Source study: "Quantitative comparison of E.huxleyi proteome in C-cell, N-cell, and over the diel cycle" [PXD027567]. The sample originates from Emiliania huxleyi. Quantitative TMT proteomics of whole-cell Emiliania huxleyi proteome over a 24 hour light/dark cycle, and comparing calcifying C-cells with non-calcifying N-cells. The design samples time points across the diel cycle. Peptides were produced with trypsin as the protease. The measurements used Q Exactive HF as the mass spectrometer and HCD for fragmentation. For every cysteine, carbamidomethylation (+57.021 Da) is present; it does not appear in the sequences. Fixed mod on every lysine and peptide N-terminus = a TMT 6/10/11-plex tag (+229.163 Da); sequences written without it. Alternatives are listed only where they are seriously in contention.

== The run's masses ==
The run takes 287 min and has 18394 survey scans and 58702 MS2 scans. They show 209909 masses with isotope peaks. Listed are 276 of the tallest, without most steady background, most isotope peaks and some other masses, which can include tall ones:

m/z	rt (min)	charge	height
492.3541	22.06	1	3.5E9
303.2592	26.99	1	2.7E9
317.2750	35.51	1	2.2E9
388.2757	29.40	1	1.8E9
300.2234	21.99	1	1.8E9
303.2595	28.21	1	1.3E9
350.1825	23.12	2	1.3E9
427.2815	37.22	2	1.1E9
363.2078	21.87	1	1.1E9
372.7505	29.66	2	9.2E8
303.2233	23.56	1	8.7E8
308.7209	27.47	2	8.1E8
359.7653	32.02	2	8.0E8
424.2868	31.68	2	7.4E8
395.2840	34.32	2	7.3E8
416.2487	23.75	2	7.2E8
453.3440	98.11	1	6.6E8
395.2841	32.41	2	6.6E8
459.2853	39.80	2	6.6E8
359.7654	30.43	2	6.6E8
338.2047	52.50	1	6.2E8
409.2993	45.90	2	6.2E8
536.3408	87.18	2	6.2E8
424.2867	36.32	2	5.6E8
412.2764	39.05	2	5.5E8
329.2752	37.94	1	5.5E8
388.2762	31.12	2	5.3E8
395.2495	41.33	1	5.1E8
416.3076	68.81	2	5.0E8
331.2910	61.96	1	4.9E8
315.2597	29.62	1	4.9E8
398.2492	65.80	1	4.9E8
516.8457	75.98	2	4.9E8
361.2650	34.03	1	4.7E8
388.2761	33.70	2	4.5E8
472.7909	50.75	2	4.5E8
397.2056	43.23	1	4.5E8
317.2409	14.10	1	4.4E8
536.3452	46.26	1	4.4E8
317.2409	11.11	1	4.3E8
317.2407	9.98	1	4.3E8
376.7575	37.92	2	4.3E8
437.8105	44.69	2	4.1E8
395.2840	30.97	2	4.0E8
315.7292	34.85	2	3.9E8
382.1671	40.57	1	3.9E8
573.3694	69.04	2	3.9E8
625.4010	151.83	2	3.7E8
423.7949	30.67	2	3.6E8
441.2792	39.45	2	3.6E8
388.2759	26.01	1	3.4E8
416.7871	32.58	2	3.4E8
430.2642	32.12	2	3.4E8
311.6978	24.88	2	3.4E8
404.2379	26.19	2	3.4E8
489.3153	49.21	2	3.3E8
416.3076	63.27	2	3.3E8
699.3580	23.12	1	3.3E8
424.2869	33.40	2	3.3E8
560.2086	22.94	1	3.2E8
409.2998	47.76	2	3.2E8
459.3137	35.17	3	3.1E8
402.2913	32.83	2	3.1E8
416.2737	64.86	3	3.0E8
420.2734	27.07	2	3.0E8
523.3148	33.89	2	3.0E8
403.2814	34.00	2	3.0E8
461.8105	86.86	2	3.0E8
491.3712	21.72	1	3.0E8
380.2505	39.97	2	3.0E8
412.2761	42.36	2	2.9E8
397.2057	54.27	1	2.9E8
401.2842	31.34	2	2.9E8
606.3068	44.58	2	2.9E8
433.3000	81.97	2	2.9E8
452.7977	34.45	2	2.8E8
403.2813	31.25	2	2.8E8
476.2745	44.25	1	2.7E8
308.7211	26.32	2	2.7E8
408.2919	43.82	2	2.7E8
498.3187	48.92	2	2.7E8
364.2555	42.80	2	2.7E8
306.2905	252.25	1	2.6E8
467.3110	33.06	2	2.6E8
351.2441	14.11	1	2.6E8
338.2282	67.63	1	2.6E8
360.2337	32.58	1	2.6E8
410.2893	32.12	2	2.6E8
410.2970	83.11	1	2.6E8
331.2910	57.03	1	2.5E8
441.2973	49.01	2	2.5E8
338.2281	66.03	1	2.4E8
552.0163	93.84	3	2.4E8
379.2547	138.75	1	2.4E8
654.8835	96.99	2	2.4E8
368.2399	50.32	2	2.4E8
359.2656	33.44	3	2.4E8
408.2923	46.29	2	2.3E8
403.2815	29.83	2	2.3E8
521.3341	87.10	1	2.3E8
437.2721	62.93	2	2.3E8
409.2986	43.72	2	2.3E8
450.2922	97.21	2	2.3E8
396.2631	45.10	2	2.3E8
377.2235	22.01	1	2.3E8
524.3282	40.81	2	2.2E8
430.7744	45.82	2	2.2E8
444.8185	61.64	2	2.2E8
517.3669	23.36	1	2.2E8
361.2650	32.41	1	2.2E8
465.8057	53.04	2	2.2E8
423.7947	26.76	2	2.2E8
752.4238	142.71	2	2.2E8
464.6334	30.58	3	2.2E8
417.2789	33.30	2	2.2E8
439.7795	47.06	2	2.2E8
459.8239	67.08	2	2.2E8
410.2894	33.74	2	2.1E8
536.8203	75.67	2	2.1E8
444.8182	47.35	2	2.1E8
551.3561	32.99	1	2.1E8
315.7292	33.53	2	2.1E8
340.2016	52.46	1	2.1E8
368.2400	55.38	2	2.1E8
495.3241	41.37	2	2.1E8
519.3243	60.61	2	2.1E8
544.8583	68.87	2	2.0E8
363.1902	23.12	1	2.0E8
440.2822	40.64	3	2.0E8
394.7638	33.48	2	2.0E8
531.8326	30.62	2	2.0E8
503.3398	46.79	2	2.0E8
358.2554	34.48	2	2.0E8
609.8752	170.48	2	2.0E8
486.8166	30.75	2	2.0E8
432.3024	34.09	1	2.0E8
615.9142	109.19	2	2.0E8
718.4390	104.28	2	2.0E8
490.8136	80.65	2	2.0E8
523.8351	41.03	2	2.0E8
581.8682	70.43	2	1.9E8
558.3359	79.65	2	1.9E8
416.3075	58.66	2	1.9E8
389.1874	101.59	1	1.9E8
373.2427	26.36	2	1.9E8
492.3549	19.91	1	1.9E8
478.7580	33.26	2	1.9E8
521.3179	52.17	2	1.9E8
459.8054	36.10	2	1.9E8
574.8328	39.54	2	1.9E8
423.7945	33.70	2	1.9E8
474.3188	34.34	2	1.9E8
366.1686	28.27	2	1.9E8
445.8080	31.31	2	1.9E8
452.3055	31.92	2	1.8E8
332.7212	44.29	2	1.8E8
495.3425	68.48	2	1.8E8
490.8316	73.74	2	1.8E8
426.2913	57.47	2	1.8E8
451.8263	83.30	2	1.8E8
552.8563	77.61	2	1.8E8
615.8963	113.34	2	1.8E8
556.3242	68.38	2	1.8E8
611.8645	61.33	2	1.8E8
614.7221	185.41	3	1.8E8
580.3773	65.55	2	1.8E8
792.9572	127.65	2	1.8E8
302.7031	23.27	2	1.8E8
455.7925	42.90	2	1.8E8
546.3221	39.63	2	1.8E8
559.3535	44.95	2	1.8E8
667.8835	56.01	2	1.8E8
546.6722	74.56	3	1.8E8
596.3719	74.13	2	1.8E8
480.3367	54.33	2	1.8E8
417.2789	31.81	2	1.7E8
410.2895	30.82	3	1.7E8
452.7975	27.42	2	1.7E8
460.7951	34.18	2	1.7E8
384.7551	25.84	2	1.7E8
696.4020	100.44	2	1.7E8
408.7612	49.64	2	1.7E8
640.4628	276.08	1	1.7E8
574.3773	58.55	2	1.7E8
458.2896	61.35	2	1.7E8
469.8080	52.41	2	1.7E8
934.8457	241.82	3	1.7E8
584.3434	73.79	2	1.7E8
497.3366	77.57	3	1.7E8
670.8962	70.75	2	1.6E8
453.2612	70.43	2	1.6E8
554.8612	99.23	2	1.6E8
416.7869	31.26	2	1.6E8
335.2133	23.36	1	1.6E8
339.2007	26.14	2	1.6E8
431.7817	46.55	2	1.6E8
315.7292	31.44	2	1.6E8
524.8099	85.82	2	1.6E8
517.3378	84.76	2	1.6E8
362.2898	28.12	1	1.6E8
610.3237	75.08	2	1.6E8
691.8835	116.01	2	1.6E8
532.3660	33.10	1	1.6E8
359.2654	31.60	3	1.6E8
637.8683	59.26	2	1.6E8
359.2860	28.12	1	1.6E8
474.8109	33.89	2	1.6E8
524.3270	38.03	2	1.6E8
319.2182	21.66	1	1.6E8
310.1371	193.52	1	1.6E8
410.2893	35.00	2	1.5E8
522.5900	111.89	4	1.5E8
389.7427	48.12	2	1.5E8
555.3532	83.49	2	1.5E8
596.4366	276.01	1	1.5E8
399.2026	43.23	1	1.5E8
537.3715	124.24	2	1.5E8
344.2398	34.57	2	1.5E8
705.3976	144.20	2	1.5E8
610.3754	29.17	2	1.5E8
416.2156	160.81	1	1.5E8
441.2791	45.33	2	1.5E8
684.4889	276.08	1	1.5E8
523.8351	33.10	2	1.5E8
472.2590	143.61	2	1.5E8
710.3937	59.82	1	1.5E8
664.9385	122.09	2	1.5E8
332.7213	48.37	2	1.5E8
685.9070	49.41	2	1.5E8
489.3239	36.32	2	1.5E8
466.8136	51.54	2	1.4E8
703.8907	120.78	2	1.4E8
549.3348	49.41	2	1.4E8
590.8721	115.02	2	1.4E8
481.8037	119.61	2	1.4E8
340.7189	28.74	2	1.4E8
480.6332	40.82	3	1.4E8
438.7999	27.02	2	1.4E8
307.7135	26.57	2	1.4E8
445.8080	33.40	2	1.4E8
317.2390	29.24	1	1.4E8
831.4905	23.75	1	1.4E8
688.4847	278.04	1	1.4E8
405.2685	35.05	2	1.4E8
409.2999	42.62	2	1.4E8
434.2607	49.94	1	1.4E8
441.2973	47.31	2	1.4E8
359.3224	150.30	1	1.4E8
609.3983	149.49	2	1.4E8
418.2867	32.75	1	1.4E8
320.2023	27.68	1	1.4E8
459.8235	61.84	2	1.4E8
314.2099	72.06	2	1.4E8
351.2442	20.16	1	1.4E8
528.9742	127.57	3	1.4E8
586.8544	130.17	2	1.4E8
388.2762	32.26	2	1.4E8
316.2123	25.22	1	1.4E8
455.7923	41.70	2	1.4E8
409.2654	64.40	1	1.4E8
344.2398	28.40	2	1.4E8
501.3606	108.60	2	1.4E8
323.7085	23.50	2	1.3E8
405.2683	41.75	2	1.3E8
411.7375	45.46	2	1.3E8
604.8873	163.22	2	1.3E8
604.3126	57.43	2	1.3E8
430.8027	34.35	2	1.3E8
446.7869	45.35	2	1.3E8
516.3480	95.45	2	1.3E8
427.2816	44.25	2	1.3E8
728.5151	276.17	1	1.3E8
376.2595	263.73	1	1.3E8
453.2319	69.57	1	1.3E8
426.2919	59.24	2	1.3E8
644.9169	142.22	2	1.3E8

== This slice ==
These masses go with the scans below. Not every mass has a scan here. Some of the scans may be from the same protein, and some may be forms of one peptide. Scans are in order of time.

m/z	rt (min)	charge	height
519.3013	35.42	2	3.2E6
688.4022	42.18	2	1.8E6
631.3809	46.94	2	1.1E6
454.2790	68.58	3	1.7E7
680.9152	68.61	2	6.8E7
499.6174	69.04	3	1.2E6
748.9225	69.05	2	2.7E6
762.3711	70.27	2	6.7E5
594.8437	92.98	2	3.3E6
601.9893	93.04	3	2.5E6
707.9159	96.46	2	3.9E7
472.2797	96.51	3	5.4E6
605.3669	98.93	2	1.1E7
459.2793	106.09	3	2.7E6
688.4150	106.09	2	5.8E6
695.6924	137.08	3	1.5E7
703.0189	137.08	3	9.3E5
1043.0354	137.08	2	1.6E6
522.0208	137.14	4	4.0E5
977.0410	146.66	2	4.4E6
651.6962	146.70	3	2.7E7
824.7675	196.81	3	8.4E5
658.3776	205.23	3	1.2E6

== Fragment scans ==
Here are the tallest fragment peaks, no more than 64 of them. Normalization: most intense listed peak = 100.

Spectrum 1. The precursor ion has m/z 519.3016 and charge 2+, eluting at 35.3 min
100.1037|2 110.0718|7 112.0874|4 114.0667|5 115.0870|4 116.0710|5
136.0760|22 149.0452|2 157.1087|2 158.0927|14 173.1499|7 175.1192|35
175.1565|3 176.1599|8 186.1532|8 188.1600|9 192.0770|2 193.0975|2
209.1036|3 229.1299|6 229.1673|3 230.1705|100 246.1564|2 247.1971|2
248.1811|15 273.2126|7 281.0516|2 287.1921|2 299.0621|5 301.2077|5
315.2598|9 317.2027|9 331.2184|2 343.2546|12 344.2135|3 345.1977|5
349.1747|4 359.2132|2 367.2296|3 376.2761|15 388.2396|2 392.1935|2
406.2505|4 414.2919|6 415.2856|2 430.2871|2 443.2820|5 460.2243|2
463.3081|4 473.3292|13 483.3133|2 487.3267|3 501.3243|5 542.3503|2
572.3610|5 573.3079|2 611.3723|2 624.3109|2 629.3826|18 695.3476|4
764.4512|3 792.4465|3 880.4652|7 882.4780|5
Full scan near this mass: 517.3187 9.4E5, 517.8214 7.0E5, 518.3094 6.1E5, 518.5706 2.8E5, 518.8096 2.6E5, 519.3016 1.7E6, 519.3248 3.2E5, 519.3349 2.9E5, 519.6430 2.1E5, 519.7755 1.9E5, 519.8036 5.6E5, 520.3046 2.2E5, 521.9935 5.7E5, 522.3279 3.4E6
Peptide matches:
1) LASAGYAR, probability 0.99
From: DUF1499 domain-containing protein (EMIHUDRAFT_194356, R1FRS5)
Ion assignments: 112.0874: imm. R-NH3; 136.0760: imm. Y; 157.1087: y1-H2O; 158.0927: y1-NH3; 175.1192: y1; 229.1299: y2-NH3; 230.1705: intact tag; 246.1564: y2; 315.2598: a1; 343.2546: b1; 392.1935: y3-NH3; 414.2919: b2; 473.3292: a3; 483.3133: b3-H2O; 501.3243: b3; 572.3610: b4; 611.3723: b5-H2O; 624.3109: y6; 629.3826: b5; 695.3476: y7; 764.4512: a6; 792.4465: b6

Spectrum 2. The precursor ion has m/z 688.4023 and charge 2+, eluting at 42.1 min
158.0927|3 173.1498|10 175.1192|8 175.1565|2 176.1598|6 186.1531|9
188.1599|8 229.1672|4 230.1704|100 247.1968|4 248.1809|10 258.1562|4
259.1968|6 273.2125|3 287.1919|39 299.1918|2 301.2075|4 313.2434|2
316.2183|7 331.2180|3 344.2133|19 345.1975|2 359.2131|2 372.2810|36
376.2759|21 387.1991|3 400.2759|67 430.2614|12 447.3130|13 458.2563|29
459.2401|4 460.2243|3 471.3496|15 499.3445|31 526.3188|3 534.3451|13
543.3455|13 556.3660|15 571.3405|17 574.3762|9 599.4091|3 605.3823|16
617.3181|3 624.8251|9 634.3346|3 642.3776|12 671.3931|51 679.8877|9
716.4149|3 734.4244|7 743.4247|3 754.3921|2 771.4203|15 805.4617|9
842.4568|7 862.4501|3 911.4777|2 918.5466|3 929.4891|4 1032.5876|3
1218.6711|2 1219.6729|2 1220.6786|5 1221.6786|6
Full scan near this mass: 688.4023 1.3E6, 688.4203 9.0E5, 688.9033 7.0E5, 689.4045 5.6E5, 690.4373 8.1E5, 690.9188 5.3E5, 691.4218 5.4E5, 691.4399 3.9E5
Peptide matches:
1) NNLAEASAK, probability 0.99
From: ATP synthase subunit b', chloroplastic (atpF2, Q4G3A0)
Ion assignments: 230.1704: intact tag; 316.2183: a1; 344.2133: b1; 376.2759: y1; 430.2614: a2; 447.3130: y2; 458.2563: b2; 534.3451: y3; 543.3455: a3; 571.3405: b3; 605.3823: y4; 642.3776: b4; 679.8877: parent-NH3++; 716.4149: y5-H2O; 734.4244: y5; 743.4247: a5; 754.3921: b5-NH3; 771.4203: b5; 805.4617: y6; 842.4568: b6; 911.4777: b7-H2O; 918.5466: y7; 929.4891: b7; 1032.5876: y8

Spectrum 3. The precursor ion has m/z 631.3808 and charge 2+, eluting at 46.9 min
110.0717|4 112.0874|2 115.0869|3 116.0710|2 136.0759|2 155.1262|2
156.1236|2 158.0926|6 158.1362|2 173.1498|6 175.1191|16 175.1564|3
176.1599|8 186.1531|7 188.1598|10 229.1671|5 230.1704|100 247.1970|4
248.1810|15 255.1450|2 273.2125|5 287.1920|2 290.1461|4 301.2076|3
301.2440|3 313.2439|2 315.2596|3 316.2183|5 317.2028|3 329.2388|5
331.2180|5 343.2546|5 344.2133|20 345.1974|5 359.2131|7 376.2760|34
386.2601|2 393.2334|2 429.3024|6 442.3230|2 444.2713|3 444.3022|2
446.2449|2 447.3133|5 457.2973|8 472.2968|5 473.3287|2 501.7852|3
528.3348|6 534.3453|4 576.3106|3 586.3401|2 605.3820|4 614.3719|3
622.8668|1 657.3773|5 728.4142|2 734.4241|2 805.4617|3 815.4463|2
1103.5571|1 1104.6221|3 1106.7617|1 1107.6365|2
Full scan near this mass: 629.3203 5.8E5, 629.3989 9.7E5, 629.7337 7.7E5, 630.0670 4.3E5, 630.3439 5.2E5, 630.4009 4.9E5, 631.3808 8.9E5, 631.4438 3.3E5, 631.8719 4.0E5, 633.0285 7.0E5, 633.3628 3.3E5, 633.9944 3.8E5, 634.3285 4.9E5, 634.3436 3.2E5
Relative to scan 2, this peptide measures about 114.04 Da lighter. Shared peaks include scan 2's b1, y1, y2, y3, y4, y5 and y6. Moved by the same mass: scan 2's b3 to 457.2973 (b2 here), b4 to 528.3348 (b3 here), b5 to 657.3773 (b4 here), b6 to 728.4142 (b5 here), b7 to 815.4463 (b6 here).
Peptide matches:
1) NLAEASAK, probability 0.99
From: ATP synthase subunit b', chloroplastic (atpF2, Q4G3A0)
Ion assignments: 230.1704: intact tag; 316.2183: a1; 344.2133: b1; 376.2760: y1; 429.3024: a2; 447.3133: y2; 457.2973: b2; 528.3348: b3; 534.3453: y3; 605.3820: y4; 622.8668: parent-NH3++; 657.3773: b4; 728.4142: b5; 734.4241: y5; 805.4617: y6; 815.4463: b6

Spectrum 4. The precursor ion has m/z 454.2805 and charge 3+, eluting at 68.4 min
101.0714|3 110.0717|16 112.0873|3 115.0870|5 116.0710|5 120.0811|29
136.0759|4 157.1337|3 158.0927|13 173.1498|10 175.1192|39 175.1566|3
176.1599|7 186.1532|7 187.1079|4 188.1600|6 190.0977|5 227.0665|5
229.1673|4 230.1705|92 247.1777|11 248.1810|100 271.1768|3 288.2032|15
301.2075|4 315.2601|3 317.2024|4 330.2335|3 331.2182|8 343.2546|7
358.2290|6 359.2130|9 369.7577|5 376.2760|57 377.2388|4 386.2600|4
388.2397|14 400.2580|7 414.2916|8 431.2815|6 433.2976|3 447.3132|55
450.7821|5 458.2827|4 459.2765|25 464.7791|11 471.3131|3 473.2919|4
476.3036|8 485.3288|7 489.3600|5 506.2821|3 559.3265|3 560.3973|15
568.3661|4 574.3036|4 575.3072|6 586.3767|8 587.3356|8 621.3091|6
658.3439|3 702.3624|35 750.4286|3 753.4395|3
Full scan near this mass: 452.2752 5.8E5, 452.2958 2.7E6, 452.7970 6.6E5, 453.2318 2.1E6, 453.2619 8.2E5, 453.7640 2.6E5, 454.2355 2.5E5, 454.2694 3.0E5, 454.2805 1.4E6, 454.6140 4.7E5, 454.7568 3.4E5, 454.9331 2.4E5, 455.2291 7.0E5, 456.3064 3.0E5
Peptide matches:
1) TGAQDVIAK, probability 0.99
From: ATP synthase subunit b', chloroplastic (atpF2, Q4G3A0)
Ion assignments: 101.0714: imm. Q; 230.1705: intact tag; 330.2335: y4++; 331.2182: b1; 376.2760: y1; 388.2397: b2; 431.2815: a3; 447.3132: y2; 459.2765: b3; 560.3973: y3; 587.3356: b4; 702.3624: b5

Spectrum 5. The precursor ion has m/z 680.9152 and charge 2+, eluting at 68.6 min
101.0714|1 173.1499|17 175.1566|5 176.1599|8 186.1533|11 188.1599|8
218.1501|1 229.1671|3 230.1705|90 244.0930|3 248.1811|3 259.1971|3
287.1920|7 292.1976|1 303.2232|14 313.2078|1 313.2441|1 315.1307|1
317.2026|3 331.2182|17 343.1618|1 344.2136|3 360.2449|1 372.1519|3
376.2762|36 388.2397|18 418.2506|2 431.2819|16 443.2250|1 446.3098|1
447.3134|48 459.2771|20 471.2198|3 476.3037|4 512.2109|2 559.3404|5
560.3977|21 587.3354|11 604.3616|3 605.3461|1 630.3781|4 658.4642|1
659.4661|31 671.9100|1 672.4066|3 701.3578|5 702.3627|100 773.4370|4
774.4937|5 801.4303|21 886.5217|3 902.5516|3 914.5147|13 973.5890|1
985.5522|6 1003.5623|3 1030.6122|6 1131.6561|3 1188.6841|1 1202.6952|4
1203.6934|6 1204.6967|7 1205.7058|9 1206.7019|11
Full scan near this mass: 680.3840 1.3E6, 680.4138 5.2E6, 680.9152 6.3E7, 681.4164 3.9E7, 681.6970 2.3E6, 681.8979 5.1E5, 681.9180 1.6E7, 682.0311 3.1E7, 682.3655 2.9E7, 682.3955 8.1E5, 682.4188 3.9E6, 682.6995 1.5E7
Same neutral mass as scan 4, in a different charge state and at about the same time. Recurring here: that scan's b1, b2, b3, b4, b5, y1, y2 and y3.
Peptide matches:
1) TGAQDVIAK, probability 0.99
From: ATP synthase subunit b', chloroplastic (atpF2, Q4G3A0)
Ion assignments: 101.0714: imm. Q; 230.1705: intact tag; 244.0930: int QD; 303.2232: a1; 315.1307: int AQD; 331.2182: b1; 343.1618: int QDV; 360.2449: a2; 372.1519: int GAQD; 376.2762: y1; 388.2397: b2; 431.2819: a3; 447.3134: y2; 459.2771: b3; 559.3404: a4; 560.3977: y3; 587.3354: b4; 659.4661: y4; 671.9100: parent-H2O++; 672.4066: parent-NH3++; 702.3627: b5; 773.4370: a6; 774.4937: y5; 801.4303: b6; 886.5217: a7; 902.5516: y6; 914.5147: b7; 973.5890: y7; 985.5522: b8; 1030.6122: y8

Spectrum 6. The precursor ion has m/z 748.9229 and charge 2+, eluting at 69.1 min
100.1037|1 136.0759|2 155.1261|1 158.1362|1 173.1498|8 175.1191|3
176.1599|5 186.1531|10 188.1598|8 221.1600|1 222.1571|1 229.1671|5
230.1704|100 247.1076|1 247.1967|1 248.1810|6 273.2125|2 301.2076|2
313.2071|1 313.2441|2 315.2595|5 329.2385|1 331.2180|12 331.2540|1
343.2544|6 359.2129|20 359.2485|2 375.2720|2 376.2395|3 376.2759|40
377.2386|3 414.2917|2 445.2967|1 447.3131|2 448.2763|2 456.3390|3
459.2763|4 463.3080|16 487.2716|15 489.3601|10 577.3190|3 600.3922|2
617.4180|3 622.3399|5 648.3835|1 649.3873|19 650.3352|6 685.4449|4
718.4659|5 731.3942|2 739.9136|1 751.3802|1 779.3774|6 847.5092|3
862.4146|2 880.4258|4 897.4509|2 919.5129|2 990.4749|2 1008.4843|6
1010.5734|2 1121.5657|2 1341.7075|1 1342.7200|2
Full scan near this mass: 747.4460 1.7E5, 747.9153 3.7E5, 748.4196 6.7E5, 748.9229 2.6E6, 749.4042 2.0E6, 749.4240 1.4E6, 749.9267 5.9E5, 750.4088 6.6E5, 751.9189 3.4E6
Peptide matches:
1) EQYETQLK, probability 0.99
From: ATP synthase subunit b', chloroplastic (atpF2, Q4G3A0)
Ion assignments: 136.0759: imm. Y; 230.1704: intact tag; 331.2180: a1; 359.2129: b1; 359.2485: y1-NH3; 376.2759: y1; 459.2763: a2; 487.2716: b2; 489.3601: y2; 600.3922: y3-NH3; 617.4180: y3; 622.3399: a3; 650.3352: b3; 718.4659: y4; 739.9136: parent-H2O++; 751.3802: a4; 779.3774: b4; 847.5092: y5; 862.4146: b5-H2O; 880.4258: b5; 990.4749: b6-H2O; 1008.4843: b6; 1010.5734: y6; 1121.5657: b7

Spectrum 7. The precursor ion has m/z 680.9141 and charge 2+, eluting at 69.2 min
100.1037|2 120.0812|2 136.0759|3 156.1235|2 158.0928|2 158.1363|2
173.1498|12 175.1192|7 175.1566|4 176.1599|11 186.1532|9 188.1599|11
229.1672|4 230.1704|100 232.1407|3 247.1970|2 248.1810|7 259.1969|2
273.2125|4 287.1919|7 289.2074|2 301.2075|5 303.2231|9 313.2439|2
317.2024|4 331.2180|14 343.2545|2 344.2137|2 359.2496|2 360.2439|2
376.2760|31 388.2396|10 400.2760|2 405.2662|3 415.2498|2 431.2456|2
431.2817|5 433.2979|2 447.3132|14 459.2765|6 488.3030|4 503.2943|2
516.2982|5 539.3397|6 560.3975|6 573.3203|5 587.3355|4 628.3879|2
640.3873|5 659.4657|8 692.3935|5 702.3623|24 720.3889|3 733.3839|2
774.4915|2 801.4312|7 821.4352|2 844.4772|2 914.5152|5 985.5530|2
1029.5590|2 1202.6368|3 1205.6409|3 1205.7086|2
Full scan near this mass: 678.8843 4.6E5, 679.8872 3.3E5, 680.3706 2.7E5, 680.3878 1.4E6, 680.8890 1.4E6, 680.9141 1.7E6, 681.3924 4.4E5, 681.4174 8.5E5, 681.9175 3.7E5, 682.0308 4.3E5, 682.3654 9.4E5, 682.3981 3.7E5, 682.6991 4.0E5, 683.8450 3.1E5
The same precursor as scan 5. The peaks in common include that scan's b6, b7, b8, y1, y2, y3, y4 and y5.
Peptide matches:
1) TGAQDVIAK, probability 0.99
From: ATP synthase subunit b', chloroplastic (atpF2, Q4G3A0)
Ion assignments: 230.1704: intact tag; 303.2231: a1; 331.2180: b1; 359.2496: y1-NH3; 360.2439: a2; 376.2760: y1; 388.2396: b2; 431.2817: a3; 447.3132: y2; 459.2765: b3; 560.3975: y3; 587.3355: b4; 659.4657: y4; 702.3623: b5; 774.4915: y5; 801.4312: b6; 914.5152: b7; 985.5530: b8

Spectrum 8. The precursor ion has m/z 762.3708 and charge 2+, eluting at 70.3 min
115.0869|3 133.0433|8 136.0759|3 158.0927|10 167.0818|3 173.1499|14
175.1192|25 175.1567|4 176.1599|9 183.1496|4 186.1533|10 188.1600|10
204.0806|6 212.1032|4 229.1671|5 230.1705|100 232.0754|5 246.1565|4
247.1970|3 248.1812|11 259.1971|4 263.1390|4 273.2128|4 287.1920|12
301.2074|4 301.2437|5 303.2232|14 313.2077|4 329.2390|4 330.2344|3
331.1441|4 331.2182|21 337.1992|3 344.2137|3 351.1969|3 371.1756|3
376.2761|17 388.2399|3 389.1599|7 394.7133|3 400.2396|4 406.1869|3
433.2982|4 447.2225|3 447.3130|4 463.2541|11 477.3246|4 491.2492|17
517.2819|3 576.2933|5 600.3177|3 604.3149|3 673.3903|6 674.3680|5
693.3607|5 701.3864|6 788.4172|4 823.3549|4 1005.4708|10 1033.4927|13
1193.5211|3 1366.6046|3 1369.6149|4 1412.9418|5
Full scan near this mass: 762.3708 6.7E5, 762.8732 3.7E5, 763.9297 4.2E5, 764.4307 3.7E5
Peptide matches:
1) TCPLSCGICAR, probability 0.99
From: ShKT domain-containing protein (EMIHUDRAFT_435734, R1CDU4)
Ion assignments: 133.0433: imm. C(cam); 158.0927: y1-NH3; 175.1192: y1; 230.1705: intact tag; 246.1565: y2; 303.2232: a1; 331.1441: int CGI; 331.2182: b1; 371.1756: int CPL; 389.1599: y3-NH3; 406.1869: y3; 463.2541: a2; 491.2492: b2; 576.2933: y5; 673.3903: a4; 701.3864: b4; 788.4172: b5; 823.3549: y7; 1005.4708: b7; 1033.4927: y9; 1193.5211: y10

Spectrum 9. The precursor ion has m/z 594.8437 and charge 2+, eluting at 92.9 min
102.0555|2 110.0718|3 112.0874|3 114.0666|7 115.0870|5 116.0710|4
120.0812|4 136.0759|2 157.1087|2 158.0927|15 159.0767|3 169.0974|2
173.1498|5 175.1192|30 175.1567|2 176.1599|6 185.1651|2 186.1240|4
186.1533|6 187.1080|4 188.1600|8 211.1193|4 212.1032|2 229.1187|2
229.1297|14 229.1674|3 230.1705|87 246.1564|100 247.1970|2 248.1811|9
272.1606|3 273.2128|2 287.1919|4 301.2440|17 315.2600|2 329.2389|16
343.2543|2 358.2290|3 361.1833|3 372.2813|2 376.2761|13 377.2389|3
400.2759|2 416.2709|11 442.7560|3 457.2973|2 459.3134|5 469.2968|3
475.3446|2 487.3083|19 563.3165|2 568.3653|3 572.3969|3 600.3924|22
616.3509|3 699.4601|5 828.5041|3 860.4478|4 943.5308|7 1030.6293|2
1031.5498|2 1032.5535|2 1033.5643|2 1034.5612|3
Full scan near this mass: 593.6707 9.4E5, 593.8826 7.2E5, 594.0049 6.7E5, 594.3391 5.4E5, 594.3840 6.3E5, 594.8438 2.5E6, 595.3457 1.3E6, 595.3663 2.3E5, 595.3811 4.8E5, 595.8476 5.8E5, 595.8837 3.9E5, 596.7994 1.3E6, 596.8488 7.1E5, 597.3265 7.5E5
Peptide matches:
1) VSALVEDAR, probability 0.99
From: Putative aldehyde dehydrogenase (ALDH6, R1E458)
Ion assignments: 102.0555: imm. E; 112.0874: imm. R-NH3; 157.1087: y1-H2O; 158.0927: y1-NH3; 159.0767: int SA; 175.1192: y1; 229.1187: int VE; 229.1297: y2-NH3; 230.1705: intact tag; 246.1564: y2; 272.1606: int SAL; 301.2440: a1; 329.2389: b1; 361.1833: y3; 416.2709: b2; 459.3134: a3; 469.2968: b3-H2O; 487.3083: b3; 572.3969: a4; 600.3924: b4; 699.4601: b5; 828.5041: b6; 860.4478: y8; 943.5308: b7

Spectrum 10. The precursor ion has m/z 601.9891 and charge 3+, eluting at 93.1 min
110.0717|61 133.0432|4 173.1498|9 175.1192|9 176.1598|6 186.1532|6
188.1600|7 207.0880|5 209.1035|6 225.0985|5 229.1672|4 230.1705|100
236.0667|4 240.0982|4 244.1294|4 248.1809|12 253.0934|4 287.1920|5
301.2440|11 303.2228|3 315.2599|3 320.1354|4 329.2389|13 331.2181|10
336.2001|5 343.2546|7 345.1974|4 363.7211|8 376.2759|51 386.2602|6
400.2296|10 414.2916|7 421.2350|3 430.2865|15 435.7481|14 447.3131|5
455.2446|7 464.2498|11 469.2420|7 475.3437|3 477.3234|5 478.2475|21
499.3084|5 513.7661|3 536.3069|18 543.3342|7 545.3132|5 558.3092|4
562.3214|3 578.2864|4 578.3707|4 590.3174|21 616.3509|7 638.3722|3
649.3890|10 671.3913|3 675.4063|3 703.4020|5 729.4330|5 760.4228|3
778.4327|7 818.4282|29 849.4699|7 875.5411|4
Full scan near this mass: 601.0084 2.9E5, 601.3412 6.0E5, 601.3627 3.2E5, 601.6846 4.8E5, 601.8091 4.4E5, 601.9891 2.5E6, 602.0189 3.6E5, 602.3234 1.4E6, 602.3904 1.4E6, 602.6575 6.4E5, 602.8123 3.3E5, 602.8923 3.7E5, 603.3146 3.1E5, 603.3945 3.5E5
Peptide matches:
1) TVCIDHAELCK, probability 0.99
From: ShKT domain-containing protein (EMIHUDRAFT_435734, R1CDU4)
Ion assignments: 110.0717: imm. H; 133.0432: imm. C(cam); 209.1035: int HA; 225.0985: int DH-CO; 230.1705: intact tag; 253.0934: int DH; 303.2228: a1; 331.2181: b1; 376.2759: y1; 430.2865: b2; 469.2420: b6-H2O++; 478.2475: b6++; 513.7661: b7++; 536.3069: y2; 562.3214: a3; 578.2864: b8++; 590.3174: b3; 649.3890: y3; 675.4063: a4; 703.4020: b4; 760.4228: y4-H2O; 778.4327: y4; 818.4282: b5; 849.4699: y5

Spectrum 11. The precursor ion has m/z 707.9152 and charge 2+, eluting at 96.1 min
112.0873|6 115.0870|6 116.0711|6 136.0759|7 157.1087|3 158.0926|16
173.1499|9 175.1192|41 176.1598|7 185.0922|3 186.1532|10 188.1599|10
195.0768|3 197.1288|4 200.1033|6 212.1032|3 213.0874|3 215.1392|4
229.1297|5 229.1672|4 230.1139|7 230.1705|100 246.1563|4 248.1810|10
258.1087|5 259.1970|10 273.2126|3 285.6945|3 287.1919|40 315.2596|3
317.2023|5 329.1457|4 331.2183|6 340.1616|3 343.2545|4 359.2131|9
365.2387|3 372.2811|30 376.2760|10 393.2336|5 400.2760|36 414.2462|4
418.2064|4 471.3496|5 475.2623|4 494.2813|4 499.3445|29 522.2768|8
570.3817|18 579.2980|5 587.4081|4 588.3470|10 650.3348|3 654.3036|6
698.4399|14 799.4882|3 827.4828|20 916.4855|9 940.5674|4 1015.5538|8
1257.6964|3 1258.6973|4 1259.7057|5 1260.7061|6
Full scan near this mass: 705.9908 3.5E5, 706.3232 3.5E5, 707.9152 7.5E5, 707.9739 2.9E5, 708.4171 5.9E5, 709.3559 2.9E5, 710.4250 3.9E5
Peptide matches:
1) GIVAQEITQAR, probability 0.99
From: ATP synthase subunit b', chloroplastic (atpF2, Q4G3A0)
Ion assignments: 112.0873: imm. R-NH3; 157.1087: y1-H2O; 158.0926: y1-NH3; 175.1192: y1; 197.1288: int IT-H2O; 200.1033: int AQ; 212.1032: int TQ-H2O; 215.1392: int IT; 229.1297: y2-NH3; 230.1139: int TQ; 230.1705: intact tag; 246.1563: y2; 258.1087: int QE; 259.1970: a1; 287.1919: b1; 329.1457: int AQE; 372.2811: a2; 400.2760: b2; 471.3496: a3; 475.2623: y4; 499.3445: b3; 570.3817: b4; 588.3470: y5; 698.4399: b5; 799.4882: a6; 827.4828: b6; 916.4855: y8; 940.5674: b7; 1015.5538: y9

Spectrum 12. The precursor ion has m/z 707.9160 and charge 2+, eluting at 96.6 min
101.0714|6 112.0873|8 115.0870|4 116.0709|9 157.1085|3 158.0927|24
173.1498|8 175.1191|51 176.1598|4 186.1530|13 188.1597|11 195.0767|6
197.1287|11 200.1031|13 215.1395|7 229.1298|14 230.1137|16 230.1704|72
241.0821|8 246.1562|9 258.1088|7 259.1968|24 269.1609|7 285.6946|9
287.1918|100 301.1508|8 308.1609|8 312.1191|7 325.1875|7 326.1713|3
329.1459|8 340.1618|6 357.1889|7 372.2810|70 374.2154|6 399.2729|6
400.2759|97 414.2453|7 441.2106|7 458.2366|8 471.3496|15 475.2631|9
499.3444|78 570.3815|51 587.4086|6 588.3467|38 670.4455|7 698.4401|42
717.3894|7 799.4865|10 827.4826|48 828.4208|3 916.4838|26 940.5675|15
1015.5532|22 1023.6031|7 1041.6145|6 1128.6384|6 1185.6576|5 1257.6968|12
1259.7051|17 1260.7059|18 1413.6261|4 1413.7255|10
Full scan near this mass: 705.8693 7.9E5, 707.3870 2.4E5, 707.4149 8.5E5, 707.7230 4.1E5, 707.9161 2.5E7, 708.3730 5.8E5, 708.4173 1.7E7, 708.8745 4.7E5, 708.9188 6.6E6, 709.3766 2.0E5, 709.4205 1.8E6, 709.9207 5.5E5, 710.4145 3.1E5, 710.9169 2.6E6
The same precursor as scan 11. The peaks in common include scan 11's b6, b7, y1, y2, y4, y5, y8 and y9.
Peptide matches:
1) GIVAQEITQAR, probability 0.99
From: ATP synthase subunit b', chloroplastic (atpF2, Q4G3A0)
Ion assignments: 101.0714: imm. Q; 112.0873: imm. R-NH3; 157.1085: y1-H2O; 158.0927: y1-NH3; 175.1191: y1; 197.1287: int IT-H2O; 200.1031: int AQ; 215.1395: int IT; 229.1298: y2-NH3; 230.1137: int TQ; 230.1704: intact tag; 246.1562: y2; 258.1088: int QE; 259.1968: a1; 287.1918: b1; 301.1508: int TQA; 329.1459: int AQE; 357.1889: y3-NH3; 372.2810: a2; 374.2154: y3; 400.2759: b2; 458.2366: y4-NH3; 471.3496: a3; 475.2631: y4; 499.3444: b3; 570.3815: b4; 588.3467: y5; 670.4455: a5; 698.4401: b5; 717.3894: y6; 799.4865: a6; 827.4826: b6; 828.4208: y7-NH3; 916.4838: y8; 940.5675: b7; 1015.5532: y9; 1023.6031: b8-H2O; 1041.6145: b8; 1128.6384: y10

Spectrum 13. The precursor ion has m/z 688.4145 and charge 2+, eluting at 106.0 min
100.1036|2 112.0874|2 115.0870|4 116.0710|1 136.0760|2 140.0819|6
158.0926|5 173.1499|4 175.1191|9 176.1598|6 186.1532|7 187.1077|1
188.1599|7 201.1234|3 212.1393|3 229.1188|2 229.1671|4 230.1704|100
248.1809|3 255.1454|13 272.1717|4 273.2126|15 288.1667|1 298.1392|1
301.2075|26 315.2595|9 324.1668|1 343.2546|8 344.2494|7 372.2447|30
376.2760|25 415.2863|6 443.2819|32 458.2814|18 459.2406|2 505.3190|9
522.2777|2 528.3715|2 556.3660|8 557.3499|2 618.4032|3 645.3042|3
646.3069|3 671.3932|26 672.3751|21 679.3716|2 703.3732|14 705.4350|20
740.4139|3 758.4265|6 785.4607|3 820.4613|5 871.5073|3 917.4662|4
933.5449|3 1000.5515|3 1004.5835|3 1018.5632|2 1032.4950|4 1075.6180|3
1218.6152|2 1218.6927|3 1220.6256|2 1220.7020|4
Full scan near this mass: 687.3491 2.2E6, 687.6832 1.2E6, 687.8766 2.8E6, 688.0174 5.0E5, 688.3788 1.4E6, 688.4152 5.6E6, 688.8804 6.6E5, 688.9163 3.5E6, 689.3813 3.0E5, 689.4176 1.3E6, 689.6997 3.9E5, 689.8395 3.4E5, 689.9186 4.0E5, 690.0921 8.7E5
Peptide matches:
1) AAAIDSLEK, probability 0.99
From: DUF1499 domain-containing protein (EMIHUDRAFT_194356, R1FRS5)
Ion assignments: 201.1234: int SL; 229.1188: int ID; 230.1704: intact tag; 273.2126: a1; 301.2075: b1; 344.2494: a2; 372.2447: b2; 376.2760: y1; 415.2863: a3; 443.2819: b3; 505.3190: y2; 528.3715: a4; 556.3660: b4; 618.4032: y3; 671.3932: b5; 705.4350: y4; 740.4139: b6-H2O; 758.4265: b6; 820.4613: y5; 871.5073: b7; 933.5449: y6; 1000.5515: b8; 1004.5835: y7; 1075.6180: y8

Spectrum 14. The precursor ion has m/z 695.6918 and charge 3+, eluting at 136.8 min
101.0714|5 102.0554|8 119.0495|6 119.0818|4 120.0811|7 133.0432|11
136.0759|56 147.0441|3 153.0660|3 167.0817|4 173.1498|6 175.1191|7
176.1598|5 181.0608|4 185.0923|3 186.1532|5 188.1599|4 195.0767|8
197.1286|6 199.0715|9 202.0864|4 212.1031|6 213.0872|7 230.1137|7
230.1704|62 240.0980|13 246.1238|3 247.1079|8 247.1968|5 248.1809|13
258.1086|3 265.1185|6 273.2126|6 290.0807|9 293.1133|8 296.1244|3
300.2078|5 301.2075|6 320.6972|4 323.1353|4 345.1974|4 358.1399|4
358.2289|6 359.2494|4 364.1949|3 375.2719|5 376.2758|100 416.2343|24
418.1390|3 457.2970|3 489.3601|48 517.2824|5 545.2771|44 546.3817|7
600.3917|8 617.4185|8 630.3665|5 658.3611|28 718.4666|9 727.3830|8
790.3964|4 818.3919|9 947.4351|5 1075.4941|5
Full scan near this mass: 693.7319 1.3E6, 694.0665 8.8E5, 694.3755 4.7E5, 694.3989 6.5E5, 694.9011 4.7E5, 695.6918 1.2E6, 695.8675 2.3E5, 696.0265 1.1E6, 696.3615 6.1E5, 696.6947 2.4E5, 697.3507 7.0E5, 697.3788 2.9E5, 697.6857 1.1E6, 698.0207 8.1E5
Against scan 6, the neutral mass is about 588.22 Da heavier. Recurring here: that scan's y1, y2, y3 and y4. Shifted by that mass: that scan's b1 to 947.4351 (b6 here), b2 to 1075.4941 (b7 here).
Peptide matches:
1) ADELCEQYETQLK, probability 0.99
From: ATP synthase subunit b', chloroplastic (atpF2, Q4G3A0)
Ion assignments: 101.0714: imm. Q; 102.0554: imm. E; 133.0432: imm. C(cam); 136.0759: imm. Y; 212.1031: int TQ-H2O; 230.1137: int TQ; 230.1704: intact tag; 240.0980: int EQ-H2O; 258.1086: int EQ; 265.1185: int YE-CO; 273.2126: a1; 290.0807: int CE; 293.1133: int YE; 301.2075: b1; 359.2494: y1-NH3; 376.2758: y1; 416.2343: b2; 418.1390: int CEQ; 489.3601: y2; 517.2824: a3; 545.2771: b3; 600.3917: y3-NH3; 617.4185: y3; 630.3665: a4; 658.3611: b4; 718.4666: y4; 790.3964: a5; 818.3919: b5; 947.4351: b6; 1075.4941: b7

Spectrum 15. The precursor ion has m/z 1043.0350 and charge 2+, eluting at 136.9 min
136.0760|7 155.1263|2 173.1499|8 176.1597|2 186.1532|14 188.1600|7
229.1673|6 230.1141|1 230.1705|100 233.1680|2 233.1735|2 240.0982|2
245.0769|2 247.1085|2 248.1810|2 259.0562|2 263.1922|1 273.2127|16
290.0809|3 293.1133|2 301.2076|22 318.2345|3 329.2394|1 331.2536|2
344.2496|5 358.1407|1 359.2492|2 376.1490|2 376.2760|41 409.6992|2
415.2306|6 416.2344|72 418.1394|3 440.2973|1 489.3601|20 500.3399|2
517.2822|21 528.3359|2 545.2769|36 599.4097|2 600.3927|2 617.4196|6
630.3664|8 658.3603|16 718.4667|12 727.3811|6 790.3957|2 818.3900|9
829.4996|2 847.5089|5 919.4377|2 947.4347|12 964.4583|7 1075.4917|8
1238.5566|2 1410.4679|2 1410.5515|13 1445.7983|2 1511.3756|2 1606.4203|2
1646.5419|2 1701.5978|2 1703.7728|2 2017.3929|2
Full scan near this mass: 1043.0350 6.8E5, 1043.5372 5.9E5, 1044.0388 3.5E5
Same neutral mass as scan 14, in a different charge state and at about the same time. The peaks in common include that scan's b4, b5, b6, b7, y1, y2, y3 and y4.
Peptide matches:
1) ADELCEQYETQLK, probability 0.99
From: ATP synthase subunit b', chloroplastic (atpF2, Q4G3A0)
Ion assignments: 136.0760: imm. Y; 230.1141: int TQ; 230.1705: intact tag; 245.0769: int DE; 273.2127: a1; 290.0809: int CE; 293.1133: int YE; 301.2076: b1; 359.2492: y1-NH3; 376.2760: y1; 416.2344: b2; 418.1394: int CEQ; 489.3601: y2; 517.2822: a3; 545.2769: b3; 599.4097: y3-H2O; 600.3927: y3-NH3; 617.4196: y3; 630.3664: a4; 658.3603: b4; 718.4667: y4; 790.3957: a5; 818.3900: b5; 829.4996: y5-H2O; 847.5089: y5; 919.4377: a6; 947.4347: b6; 1075.4917: b7; 1238.5566: b8

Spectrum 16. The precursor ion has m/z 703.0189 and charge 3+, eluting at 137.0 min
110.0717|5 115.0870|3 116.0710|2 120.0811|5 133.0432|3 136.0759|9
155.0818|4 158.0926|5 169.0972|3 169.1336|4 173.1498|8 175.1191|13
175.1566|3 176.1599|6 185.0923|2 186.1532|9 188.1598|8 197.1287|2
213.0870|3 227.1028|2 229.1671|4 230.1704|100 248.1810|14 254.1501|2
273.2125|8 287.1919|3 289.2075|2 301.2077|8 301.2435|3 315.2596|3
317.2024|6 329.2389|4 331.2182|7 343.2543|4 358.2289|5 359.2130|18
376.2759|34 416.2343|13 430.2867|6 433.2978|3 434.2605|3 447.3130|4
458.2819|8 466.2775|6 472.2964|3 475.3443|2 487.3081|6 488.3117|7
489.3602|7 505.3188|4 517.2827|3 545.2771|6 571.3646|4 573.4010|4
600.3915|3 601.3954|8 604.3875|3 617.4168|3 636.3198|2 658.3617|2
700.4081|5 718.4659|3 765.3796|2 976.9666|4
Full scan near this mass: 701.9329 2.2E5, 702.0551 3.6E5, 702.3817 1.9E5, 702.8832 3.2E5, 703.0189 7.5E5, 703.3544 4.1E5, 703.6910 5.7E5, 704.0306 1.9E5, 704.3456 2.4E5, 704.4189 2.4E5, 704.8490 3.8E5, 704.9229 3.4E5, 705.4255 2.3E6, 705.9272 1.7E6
Against scan 15, this peptide measures about 21.98 Da heavier. Recurring here: scan 15's b1, b2, b3, b4, y1, y2, y3 and y4.
Peptide matches:
1) ADELCEQYETQLK with a sodium ion in place of a proton (+21.982 Da); the site is not settled, probability 0.90
From: ATP synthase subunit b', chloroplastic (atpF2, Q4G3A0)
Ion assignments: 133.0432: imm. C(cam); 136.0759: imm. Y; 230.1704: intact tag; 273.2125: a1; 301.2077: b1; 376.2759: y1; 416.2343: b2; 489.3602: y2; 517.2827: a3; 545.2771: b3; 600.3915: y3-NH3; 617.4168: y3; 636.3198: y8-H2O++; 658.3617: b4; 718.4659: y4

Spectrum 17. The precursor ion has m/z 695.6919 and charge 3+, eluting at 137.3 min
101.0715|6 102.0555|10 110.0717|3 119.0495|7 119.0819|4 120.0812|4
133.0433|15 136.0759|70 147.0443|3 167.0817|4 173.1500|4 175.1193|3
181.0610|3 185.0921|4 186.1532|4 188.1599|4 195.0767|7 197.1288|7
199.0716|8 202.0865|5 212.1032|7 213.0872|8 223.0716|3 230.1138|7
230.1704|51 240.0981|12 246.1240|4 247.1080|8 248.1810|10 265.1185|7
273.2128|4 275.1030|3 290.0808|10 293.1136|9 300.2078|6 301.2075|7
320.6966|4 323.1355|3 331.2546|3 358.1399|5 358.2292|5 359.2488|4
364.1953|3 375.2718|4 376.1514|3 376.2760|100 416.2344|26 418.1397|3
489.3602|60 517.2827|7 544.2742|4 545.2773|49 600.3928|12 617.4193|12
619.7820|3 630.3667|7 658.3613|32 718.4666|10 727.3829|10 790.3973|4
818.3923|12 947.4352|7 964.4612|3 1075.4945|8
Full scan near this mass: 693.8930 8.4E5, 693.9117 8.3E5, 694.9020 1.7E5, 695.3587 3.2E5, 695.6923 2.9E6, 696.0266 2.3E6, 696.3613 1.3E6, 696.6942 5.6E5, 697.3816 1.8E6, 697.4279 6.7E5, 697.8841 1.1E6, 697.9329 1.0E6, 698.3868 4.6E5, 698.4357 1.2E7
The same precursor as scan 14. Recurring here: that scan's b4, b5, b6, b7, y1, y2, y3 and y4.
Peptide matches:
1) ADELCEQYETQLK, probability 0.99
From: ATP synthase subunit b', chloroplastic (atpF2, Q4G3A0)
Ion assignments: 101.0715: imm. Q; 102.0555: imm. E; 133.0433: imm. C(cam); 136.0759: imm. Y; 212.1032: int TQ-H2O; 230.1138: int TQ; 230.1704: intact tag; 265.1185: int YE-CO; 273.2128: a1; 275.1030: int YE-H2O; 290.0808: int CE; 293.1136: int YE; 301.2075: b1; 359.2488: y1-NH3; 376.2760: y1; 416.2344: b2; 418.1397: int CEQ; 489.3602: y2; 517.2827: a3; 545.2773: b3; 600.3928: y3-NH3; 617.4193: y3; 630.3667: a4; 658.3613: b4; 718.4666: y4; 790.3973: a5; 818.3923: b5; 947.4352: b6; 1075.4945: b7

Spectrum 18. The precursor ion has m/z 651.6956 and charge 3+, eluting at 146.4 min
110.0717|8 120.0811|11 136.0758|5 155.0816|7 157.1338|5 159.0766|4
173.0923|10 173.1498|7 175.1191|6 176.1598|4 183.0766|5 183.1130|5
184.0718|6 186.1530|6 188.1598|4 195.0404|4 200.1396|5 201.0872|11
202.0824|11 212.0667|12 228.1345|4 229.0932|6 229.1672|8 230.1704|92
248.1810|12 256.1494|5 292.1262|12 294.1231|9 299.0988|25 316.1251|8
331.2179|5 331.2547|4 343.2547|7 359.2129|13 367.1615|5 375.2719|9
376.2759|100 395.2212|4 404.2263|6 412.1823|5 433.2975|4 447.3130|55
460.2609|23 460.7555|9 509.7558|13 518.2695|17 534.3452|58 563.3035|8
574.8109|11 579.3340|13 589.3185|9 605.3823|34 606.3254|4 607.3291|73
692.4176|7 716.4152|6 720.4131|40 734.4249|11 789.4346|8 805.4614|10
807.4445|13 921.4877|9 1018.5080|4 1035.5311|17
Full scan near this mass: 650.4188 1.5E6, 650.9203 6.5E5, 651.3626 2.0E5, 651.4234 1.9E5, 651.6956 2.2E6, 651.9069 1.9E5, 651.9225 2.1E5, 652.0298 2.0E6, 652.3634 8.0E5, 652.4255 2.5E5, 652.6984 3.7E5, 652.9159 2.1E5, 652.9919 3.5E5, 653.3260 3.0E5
Relative to scan 2, the neutral mass is about 577.27 Da heavier. The peaks in common include scan 2's y1, y2, y3, y4, y5 and y6. Moved by the same mass: scan 2's b1 to 921.4877 (b6 here), b2 to 1035.5311 (b7 here).
Peptide matches:
1) ETFISNNLAEASAK, probability 0.99
From: ATP synthase subunit b', chloroplastic (atpF2, Q4G3A0)
Ion assignments: 120.0811: imm. F; 159.0766: int AS; 173.0923: int AE-CO; 183.0766: int AE-H2O; 184.0718: int SN-H2O; 200.1396: int NL-CO; 201.0872: int AE; 202.0824: int SN; 228.1345: int NL; 229.0932: int NN; 230.1704: intact tag; 316.1251: int SNN; 331.2179: a1; 359.2129: b1; 376.2759: y1; 447.3130: y2; 460.2609: b2; 534.3452: y3; 579.3340: a3; 589.3185: b3-H2O; 605.3823: y4; 607.3291: b3; 692.4176: a4; 716.4152: y5-H2O; 720.4131: b4; 734.4249: y5; 789.4346: b5-H2O; 805.4614: y6; 807.4445: b5; 921.4877: b6; 1018.5080: b7-NH3; 1035.5311: b7

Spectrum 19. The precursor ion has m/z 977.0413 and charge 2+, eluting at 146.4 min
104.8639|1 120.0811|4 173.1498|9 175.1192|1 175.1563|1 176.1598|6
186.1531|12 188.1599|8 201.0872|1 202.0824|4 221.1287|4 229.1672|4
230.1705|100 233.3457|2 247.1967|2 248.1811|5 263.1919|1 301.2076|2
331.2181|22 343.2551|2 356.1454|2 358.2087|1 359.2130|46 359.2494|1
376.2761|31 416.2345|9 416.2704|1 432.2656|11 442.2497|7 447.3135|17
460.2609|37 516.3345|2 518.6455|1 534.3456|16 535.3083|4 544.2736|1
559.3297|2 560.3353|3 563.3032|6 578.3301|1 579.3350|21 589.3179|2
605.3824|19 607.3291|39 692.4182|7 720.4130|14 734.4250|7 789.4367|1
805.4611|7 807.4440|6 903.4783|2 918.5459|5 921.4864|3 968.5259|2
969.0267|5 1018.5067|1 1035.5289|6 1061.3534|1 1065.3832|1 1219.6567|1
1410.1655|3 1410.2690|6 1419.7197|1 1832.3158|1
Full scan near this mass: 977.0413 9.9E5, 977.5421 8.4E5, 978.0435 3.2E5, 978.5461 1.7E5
The same neutral mass as scan 18, in a different charge state and at about the same time. Recurring here: scan 18's b6, b7, y1, y2, y3, y4, y5 and y6.
Peptide matches:
1) ETFISNNLAEASAK, probability 0.99
From: ATP synthase subunit b', chloroplastic (atpF2, Q4G3A0)
Ion assignments: 120.0811: imm. F; 201.0872: int AE; 202.0824: int SN; 230.1705: intact tag; 331.2181: a1; 359.2130: b1; 359.2494: y1-NH3; 376.2761: y1; 432.2656: a2; 442.2497: b2-H2O; 447.3135: y2; 460.2609: b2; 516.3345: y3-H2O; 534.3456: y3; 579.3350: a3; 589.3179: b3-H2O; 605.3824: y4; 607.3291: b3; 692.4182: a4; 720.4130: b4; 734.4250: y5; 789.4367: b5-H2O; 805.4611: y6; 807.4440: b5; 903.4783: b6-H2O; 918.5459: y7; 921.4864: b6; 968.5259: parent-NH3++; 1018.5067: b7-NH3; 1035.5289: b7; 1219.6567: b9; 1419.7197: b11

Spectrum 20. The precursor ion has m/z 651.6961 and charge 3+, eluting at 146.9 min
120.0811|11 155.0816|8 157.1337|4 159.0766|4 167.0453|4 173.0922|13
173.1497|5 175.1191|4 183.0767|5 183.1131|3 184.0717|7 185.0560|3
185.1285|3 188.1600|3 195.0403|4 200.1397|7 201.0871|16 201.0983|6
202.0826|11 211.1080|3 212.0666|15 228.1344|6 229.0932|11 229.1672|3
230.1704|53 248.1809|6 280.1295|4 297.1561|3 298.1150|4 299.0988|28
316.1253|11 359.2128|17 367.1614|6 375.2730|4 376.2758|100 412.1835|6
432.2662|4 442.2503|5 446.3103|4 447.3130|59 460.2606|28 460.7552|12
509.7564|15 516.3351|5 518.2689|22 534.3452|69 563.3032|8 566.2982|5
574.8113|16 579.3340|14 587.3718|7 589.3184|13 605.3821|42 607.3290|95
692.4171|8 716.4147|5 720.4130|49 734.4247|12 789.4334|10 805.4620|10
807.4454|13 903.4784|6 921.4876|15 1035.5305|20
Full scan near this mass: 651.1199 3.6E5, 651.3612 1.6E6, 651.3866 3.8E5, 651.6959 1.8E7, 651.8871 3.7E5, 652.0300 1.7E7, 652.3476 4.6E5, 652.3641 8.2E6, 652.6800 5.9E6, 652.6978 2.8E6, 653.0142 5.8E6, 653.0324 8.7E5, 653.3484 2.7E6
Same precursor as scan 18. Shared peaks include that scan's b6, b7, y1, y2, y3, y4, y5 and y6.
Peptide matches:
1) ETFISNNLAEASAK, probability 0.99
From: ATP synthase subunit b', chloroplastic (atpF2, Q4G3A0)
Ion assignments: 120.0811: imm. F; 157.1337: int LA-CO; 159.0766: int AS; 173.0922: int AE-CO; 183.0767: int AE-H2O; 184.0717: int SN-H2O; 185.1285: int LA; 200.1397: int NL-CO; 201.0871: int AE; 201.0983: int NN-CO; 202.0826: int SN; 228.1344: int NL; 229.0932: int NN; 230.1704: intact tag; 298.1150: int SNN-H2O; 316.1253: int SNN; 359.2128: b1; 376.2758: y1; 432.2662: a2; 442.2503: b2-H2O; 447.3130: y2; 460.2606: b2; 516.3351: y3-H2O; 534.3452: y3; 579.3340: a3; 587.3718: y4-H2O; 589.3184: b3-H2O; 605.3821: y4; 607.3290: b3; 692.4171: a4; 716.4147: y5-H2O; 720.4130: b4; 734.4247: y5; 789.4334: b5-H2O; 805.4620: y6; 807.4454: b5; 903.4784: b6-H2O; 921.4876: b6; 1035.5305: b7

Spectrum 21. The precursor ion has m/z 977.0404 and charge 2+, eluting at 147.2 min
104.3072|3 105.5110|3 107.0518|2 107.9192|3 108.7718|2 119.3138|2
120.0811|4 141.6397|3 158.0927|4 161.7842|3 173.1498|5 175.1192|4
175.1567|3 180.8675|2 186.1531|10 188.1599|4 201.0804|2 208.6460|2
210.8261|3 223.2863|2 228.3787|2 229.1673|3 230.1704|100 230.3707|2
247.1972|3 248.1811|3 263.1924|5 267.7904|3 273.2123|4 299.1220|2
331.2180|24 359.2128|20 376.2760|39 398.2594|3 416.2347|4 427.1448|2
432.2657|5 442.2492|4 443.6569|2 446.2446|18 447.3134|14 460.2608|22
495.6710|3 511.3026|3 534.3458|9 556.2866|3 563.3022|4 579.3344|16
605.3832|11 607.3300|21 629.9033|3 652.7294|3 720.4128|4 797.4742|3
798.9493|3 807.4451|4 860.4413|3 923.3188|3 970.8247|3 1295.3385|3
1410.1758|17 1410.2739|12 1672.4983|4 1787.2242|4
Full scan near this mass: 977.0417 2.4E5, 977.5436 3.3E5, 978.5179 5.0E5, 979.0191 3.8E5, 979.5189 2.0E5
The same neutral mass as scan 20, at another charge and at about the same time. The peaks in common include scan 20's b2, b3, b4, b5, y1, y2, y3 and y4.
Peptide matches:
1) ETFISNNLAEASAK, probability 0.99
From: ATP synthase subunit b', chloroplastic (atpF2, Q4G3A0)
Ion assignments: 120.0811: imm. F; 230.1704: intact tag; 331.2180: a1; 359.2128: b1; 376.2760: y1; 432.2657: a2; 442.2492: b2-H2O; 447.3134: y2; 460.2608: b2; 534.3458: y3; 579.3344: a3; 605.3832: y4; 607.3300: b3; 720.4128: b4; 807.4451: b5

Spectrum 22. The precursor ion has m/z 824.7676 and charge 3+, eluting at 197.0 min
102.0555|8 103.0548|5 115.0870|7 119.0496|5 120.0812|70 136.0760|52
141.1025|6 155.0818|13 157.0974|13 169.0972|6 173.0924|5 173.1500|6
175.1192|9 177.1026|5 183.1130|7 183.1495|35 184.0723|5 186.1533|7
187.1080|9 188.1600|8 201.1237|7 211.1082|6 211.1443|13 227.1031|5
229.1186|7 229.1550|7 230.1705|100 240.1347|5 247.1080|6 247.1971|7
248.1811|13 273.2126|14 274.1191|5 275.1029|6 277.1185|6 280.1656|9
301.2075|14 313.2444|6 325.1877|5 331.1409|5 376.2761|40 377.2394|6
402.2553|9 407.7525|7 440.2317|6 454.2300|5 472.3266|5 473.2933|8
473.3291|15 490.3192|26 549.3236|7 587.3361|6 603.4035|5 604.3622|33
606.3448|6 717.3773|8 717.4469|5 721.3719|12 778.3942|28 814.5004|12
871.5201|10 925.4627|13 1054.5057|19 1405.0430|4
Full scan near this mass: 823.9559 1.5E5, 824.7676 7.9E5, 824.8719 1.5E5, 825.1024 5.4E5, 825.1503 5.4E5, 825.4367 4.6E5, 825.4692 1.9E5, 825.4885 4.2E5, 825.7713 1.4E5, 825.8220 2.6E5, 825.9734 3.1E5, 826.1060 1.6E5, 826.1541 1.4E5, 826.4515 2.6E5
Peptide matches:
1) ATFGDGFEVGVEYGPLNNK, probability 0.99
From: Putative aldehyde dehydrogenase (ALDH6, R1E458)
Ion assignments: 102.0555: imm. E; 120.0812: imm. F; 136.0760: imm. Y; 155.0818: int GP; 157.0974: int VG; 183.1495: int PL-CO; 201.1237: int EV-CO; 211.1082: int EV-H2O; 211.1443: int PL; 229.1186: int EV; 230.1705: intact tag; 273.2126: a1; 277.1185: int FE; 301.2075: b1; 325.1877: int PLN; 376.2761: y1; 402.2553: b2; 407.7525: y5++; 473.2933: y2-NH3; 490.3192: y2; 549.3236: b3; 587.3361: y3-NH3; 604.3622: y3; 606.3448: b4; 717.4469: y4; 721.3719: b5; 778.3942: b6; 814.5004: y5; 871.5201: y6; 925.4627: b7; 1054.5057: b8

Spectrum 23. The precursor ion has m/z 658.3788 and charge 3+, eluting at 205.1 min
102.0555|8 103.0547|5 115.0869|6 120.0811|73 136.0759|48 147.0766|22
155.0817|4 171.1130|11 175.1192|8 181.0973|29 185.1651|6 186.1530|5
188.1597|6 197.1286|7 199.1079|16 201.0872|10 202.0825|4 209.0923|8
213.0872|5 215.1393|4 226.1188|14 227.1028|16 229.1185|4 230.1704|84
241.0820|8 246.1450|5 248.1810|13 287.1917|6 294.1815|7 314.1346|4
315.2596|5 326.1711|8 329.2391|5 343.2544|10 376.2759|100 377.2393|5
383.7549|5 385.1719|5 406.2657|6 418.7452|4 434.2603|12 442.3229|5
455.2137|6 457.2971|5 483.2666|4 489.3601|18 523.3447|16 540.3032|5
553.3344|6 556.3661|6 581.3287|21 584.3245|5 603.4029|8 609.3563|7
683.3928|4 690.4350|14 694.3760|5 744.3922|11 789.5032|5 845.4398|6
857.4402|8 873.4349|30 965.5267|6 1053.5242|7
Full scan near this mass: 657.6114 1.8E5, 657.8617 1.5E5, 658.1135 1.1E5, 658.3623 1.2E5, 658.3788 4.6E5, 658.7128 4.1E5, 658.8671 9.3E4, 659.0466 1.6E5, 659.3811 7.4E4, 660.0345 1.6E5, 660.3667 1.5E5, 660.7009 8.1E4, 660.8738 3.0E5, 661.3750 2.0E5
Peptide matches:
1) GFFYEPTIVSNIK, probability 0.99
From: Putative aldehyde dehydrogenase (ALDH6, R1E458)
Ion assignments: 102.0555: imm. E; 120.0811: imm. F; 136.0759: imm. Y; 171.1130: int PT-CO; 181.0973: int PT-H2O; 197.1286: int TI-H2O; 199.1079: int PT; 202.0825: int SN; 209.0923: int EP-H2O; 215.1393: int TI; 227.1028: int EP; 230.1704: intact tag; 287.1917: b1; 376.2759: y1; 406.2657: a2; 434.2603: b2; 489.3601: y2; 553.3344: a3; 581.3287: b3; 603.4029: y3; 690.4350: y4; 744.3922: b4; 789.5032: y5; 845.4398: a5; 873.4349: b5; 1053.5242: b7-H2O

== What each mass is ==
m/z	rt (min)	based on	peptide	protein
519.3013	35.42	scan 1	LASAGYAR	DUF1499 domain-containing protein (R1FRS5)
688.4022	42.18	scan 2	NNLAEASAK	atpF2
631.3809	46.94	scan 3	NLAEASAK	atpF2
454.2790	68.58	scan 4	TGAQDVIAK	atpF2
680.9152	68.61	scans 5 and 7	TGAQDVIAK	atpF2
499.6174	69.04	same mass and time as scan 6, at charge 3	EQYETQLK	atpF2
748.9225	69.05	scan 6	EQYETQLK	atpF2
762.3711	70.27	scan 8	TCPLSCGICAR	ShKT domain-containing protein (R1CDU4)
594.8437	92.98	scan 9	VSALVEDAR	ALDH6
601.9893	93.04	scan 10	TVCIDHAELCK	ShKT domain-containing protein (R1CDU4)
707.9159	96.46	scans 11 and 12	GIVAQEITQAR	atpF2
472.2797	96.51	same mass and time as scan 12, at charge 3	GIVAQEITQAR	atpF2
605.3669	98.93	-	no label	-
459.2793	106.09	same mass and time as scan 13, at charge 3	AAAIDSLEK	DUF1499 domain-containing protein (R1FRS5)
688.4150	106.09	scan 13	AAAIDSLEK	DUF1499 domain-containing protein (R1FRS5)
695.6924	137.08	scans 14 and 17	ADELCEQYETQLK	atpF2
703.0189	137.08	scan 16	ADELCEQYETQLK, carrying a sodium ion in place of a proton (+21.982 Da) at an undetermined site	atpF2
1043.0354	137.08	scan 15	ADELCEQYETQLK	atpF2
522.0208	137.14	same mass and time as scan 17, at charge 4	ADELCEQYETQLK	atpF2
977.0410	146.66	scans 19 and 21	ETFISNNLAEASAK	atpF2
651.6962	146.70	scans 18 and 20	ETFISNNLAEASAK	atpF2
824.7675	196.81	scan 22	ATFGDGFEVGVEYGPLNNK	ALDH6
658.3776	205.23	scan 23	GFFYEPTIVSNIK	ALDH6

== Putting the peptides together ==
- Scans 1 and 13: 2 peptides of DUF1499 domain-containing protein (EMIHUDRAFT_194356, R1FRS5). These scans cover residues 78-86 and 104-111 of its 182 residues.
- Scans 2, 3, 4, 5, 6, 7, 11, 12, 14, 15, 16, 17, 18, 19, 20 and 21: 7 peptides of ATP synthase subunit b', chloroplastic (atpF2, Q4G3A0). These scans cover residues 58-71, 75-87, 91-99 and 106-116 of its 162 residues.
- Scans 8 and 10: 2 peptides of ShKT domain-containing protein (EMIHUDRAFT_435734, R1CDU4). These scans cover residues 179-189 and 207-217 of its 227 residues.
- Scans 9, 22 and 23: 3 peptides of Putative aldehyde dehydrogenase (ALDH6, R1E458). These scans cover residues 301-319, 325-333 and 351-363 of its 470 residues.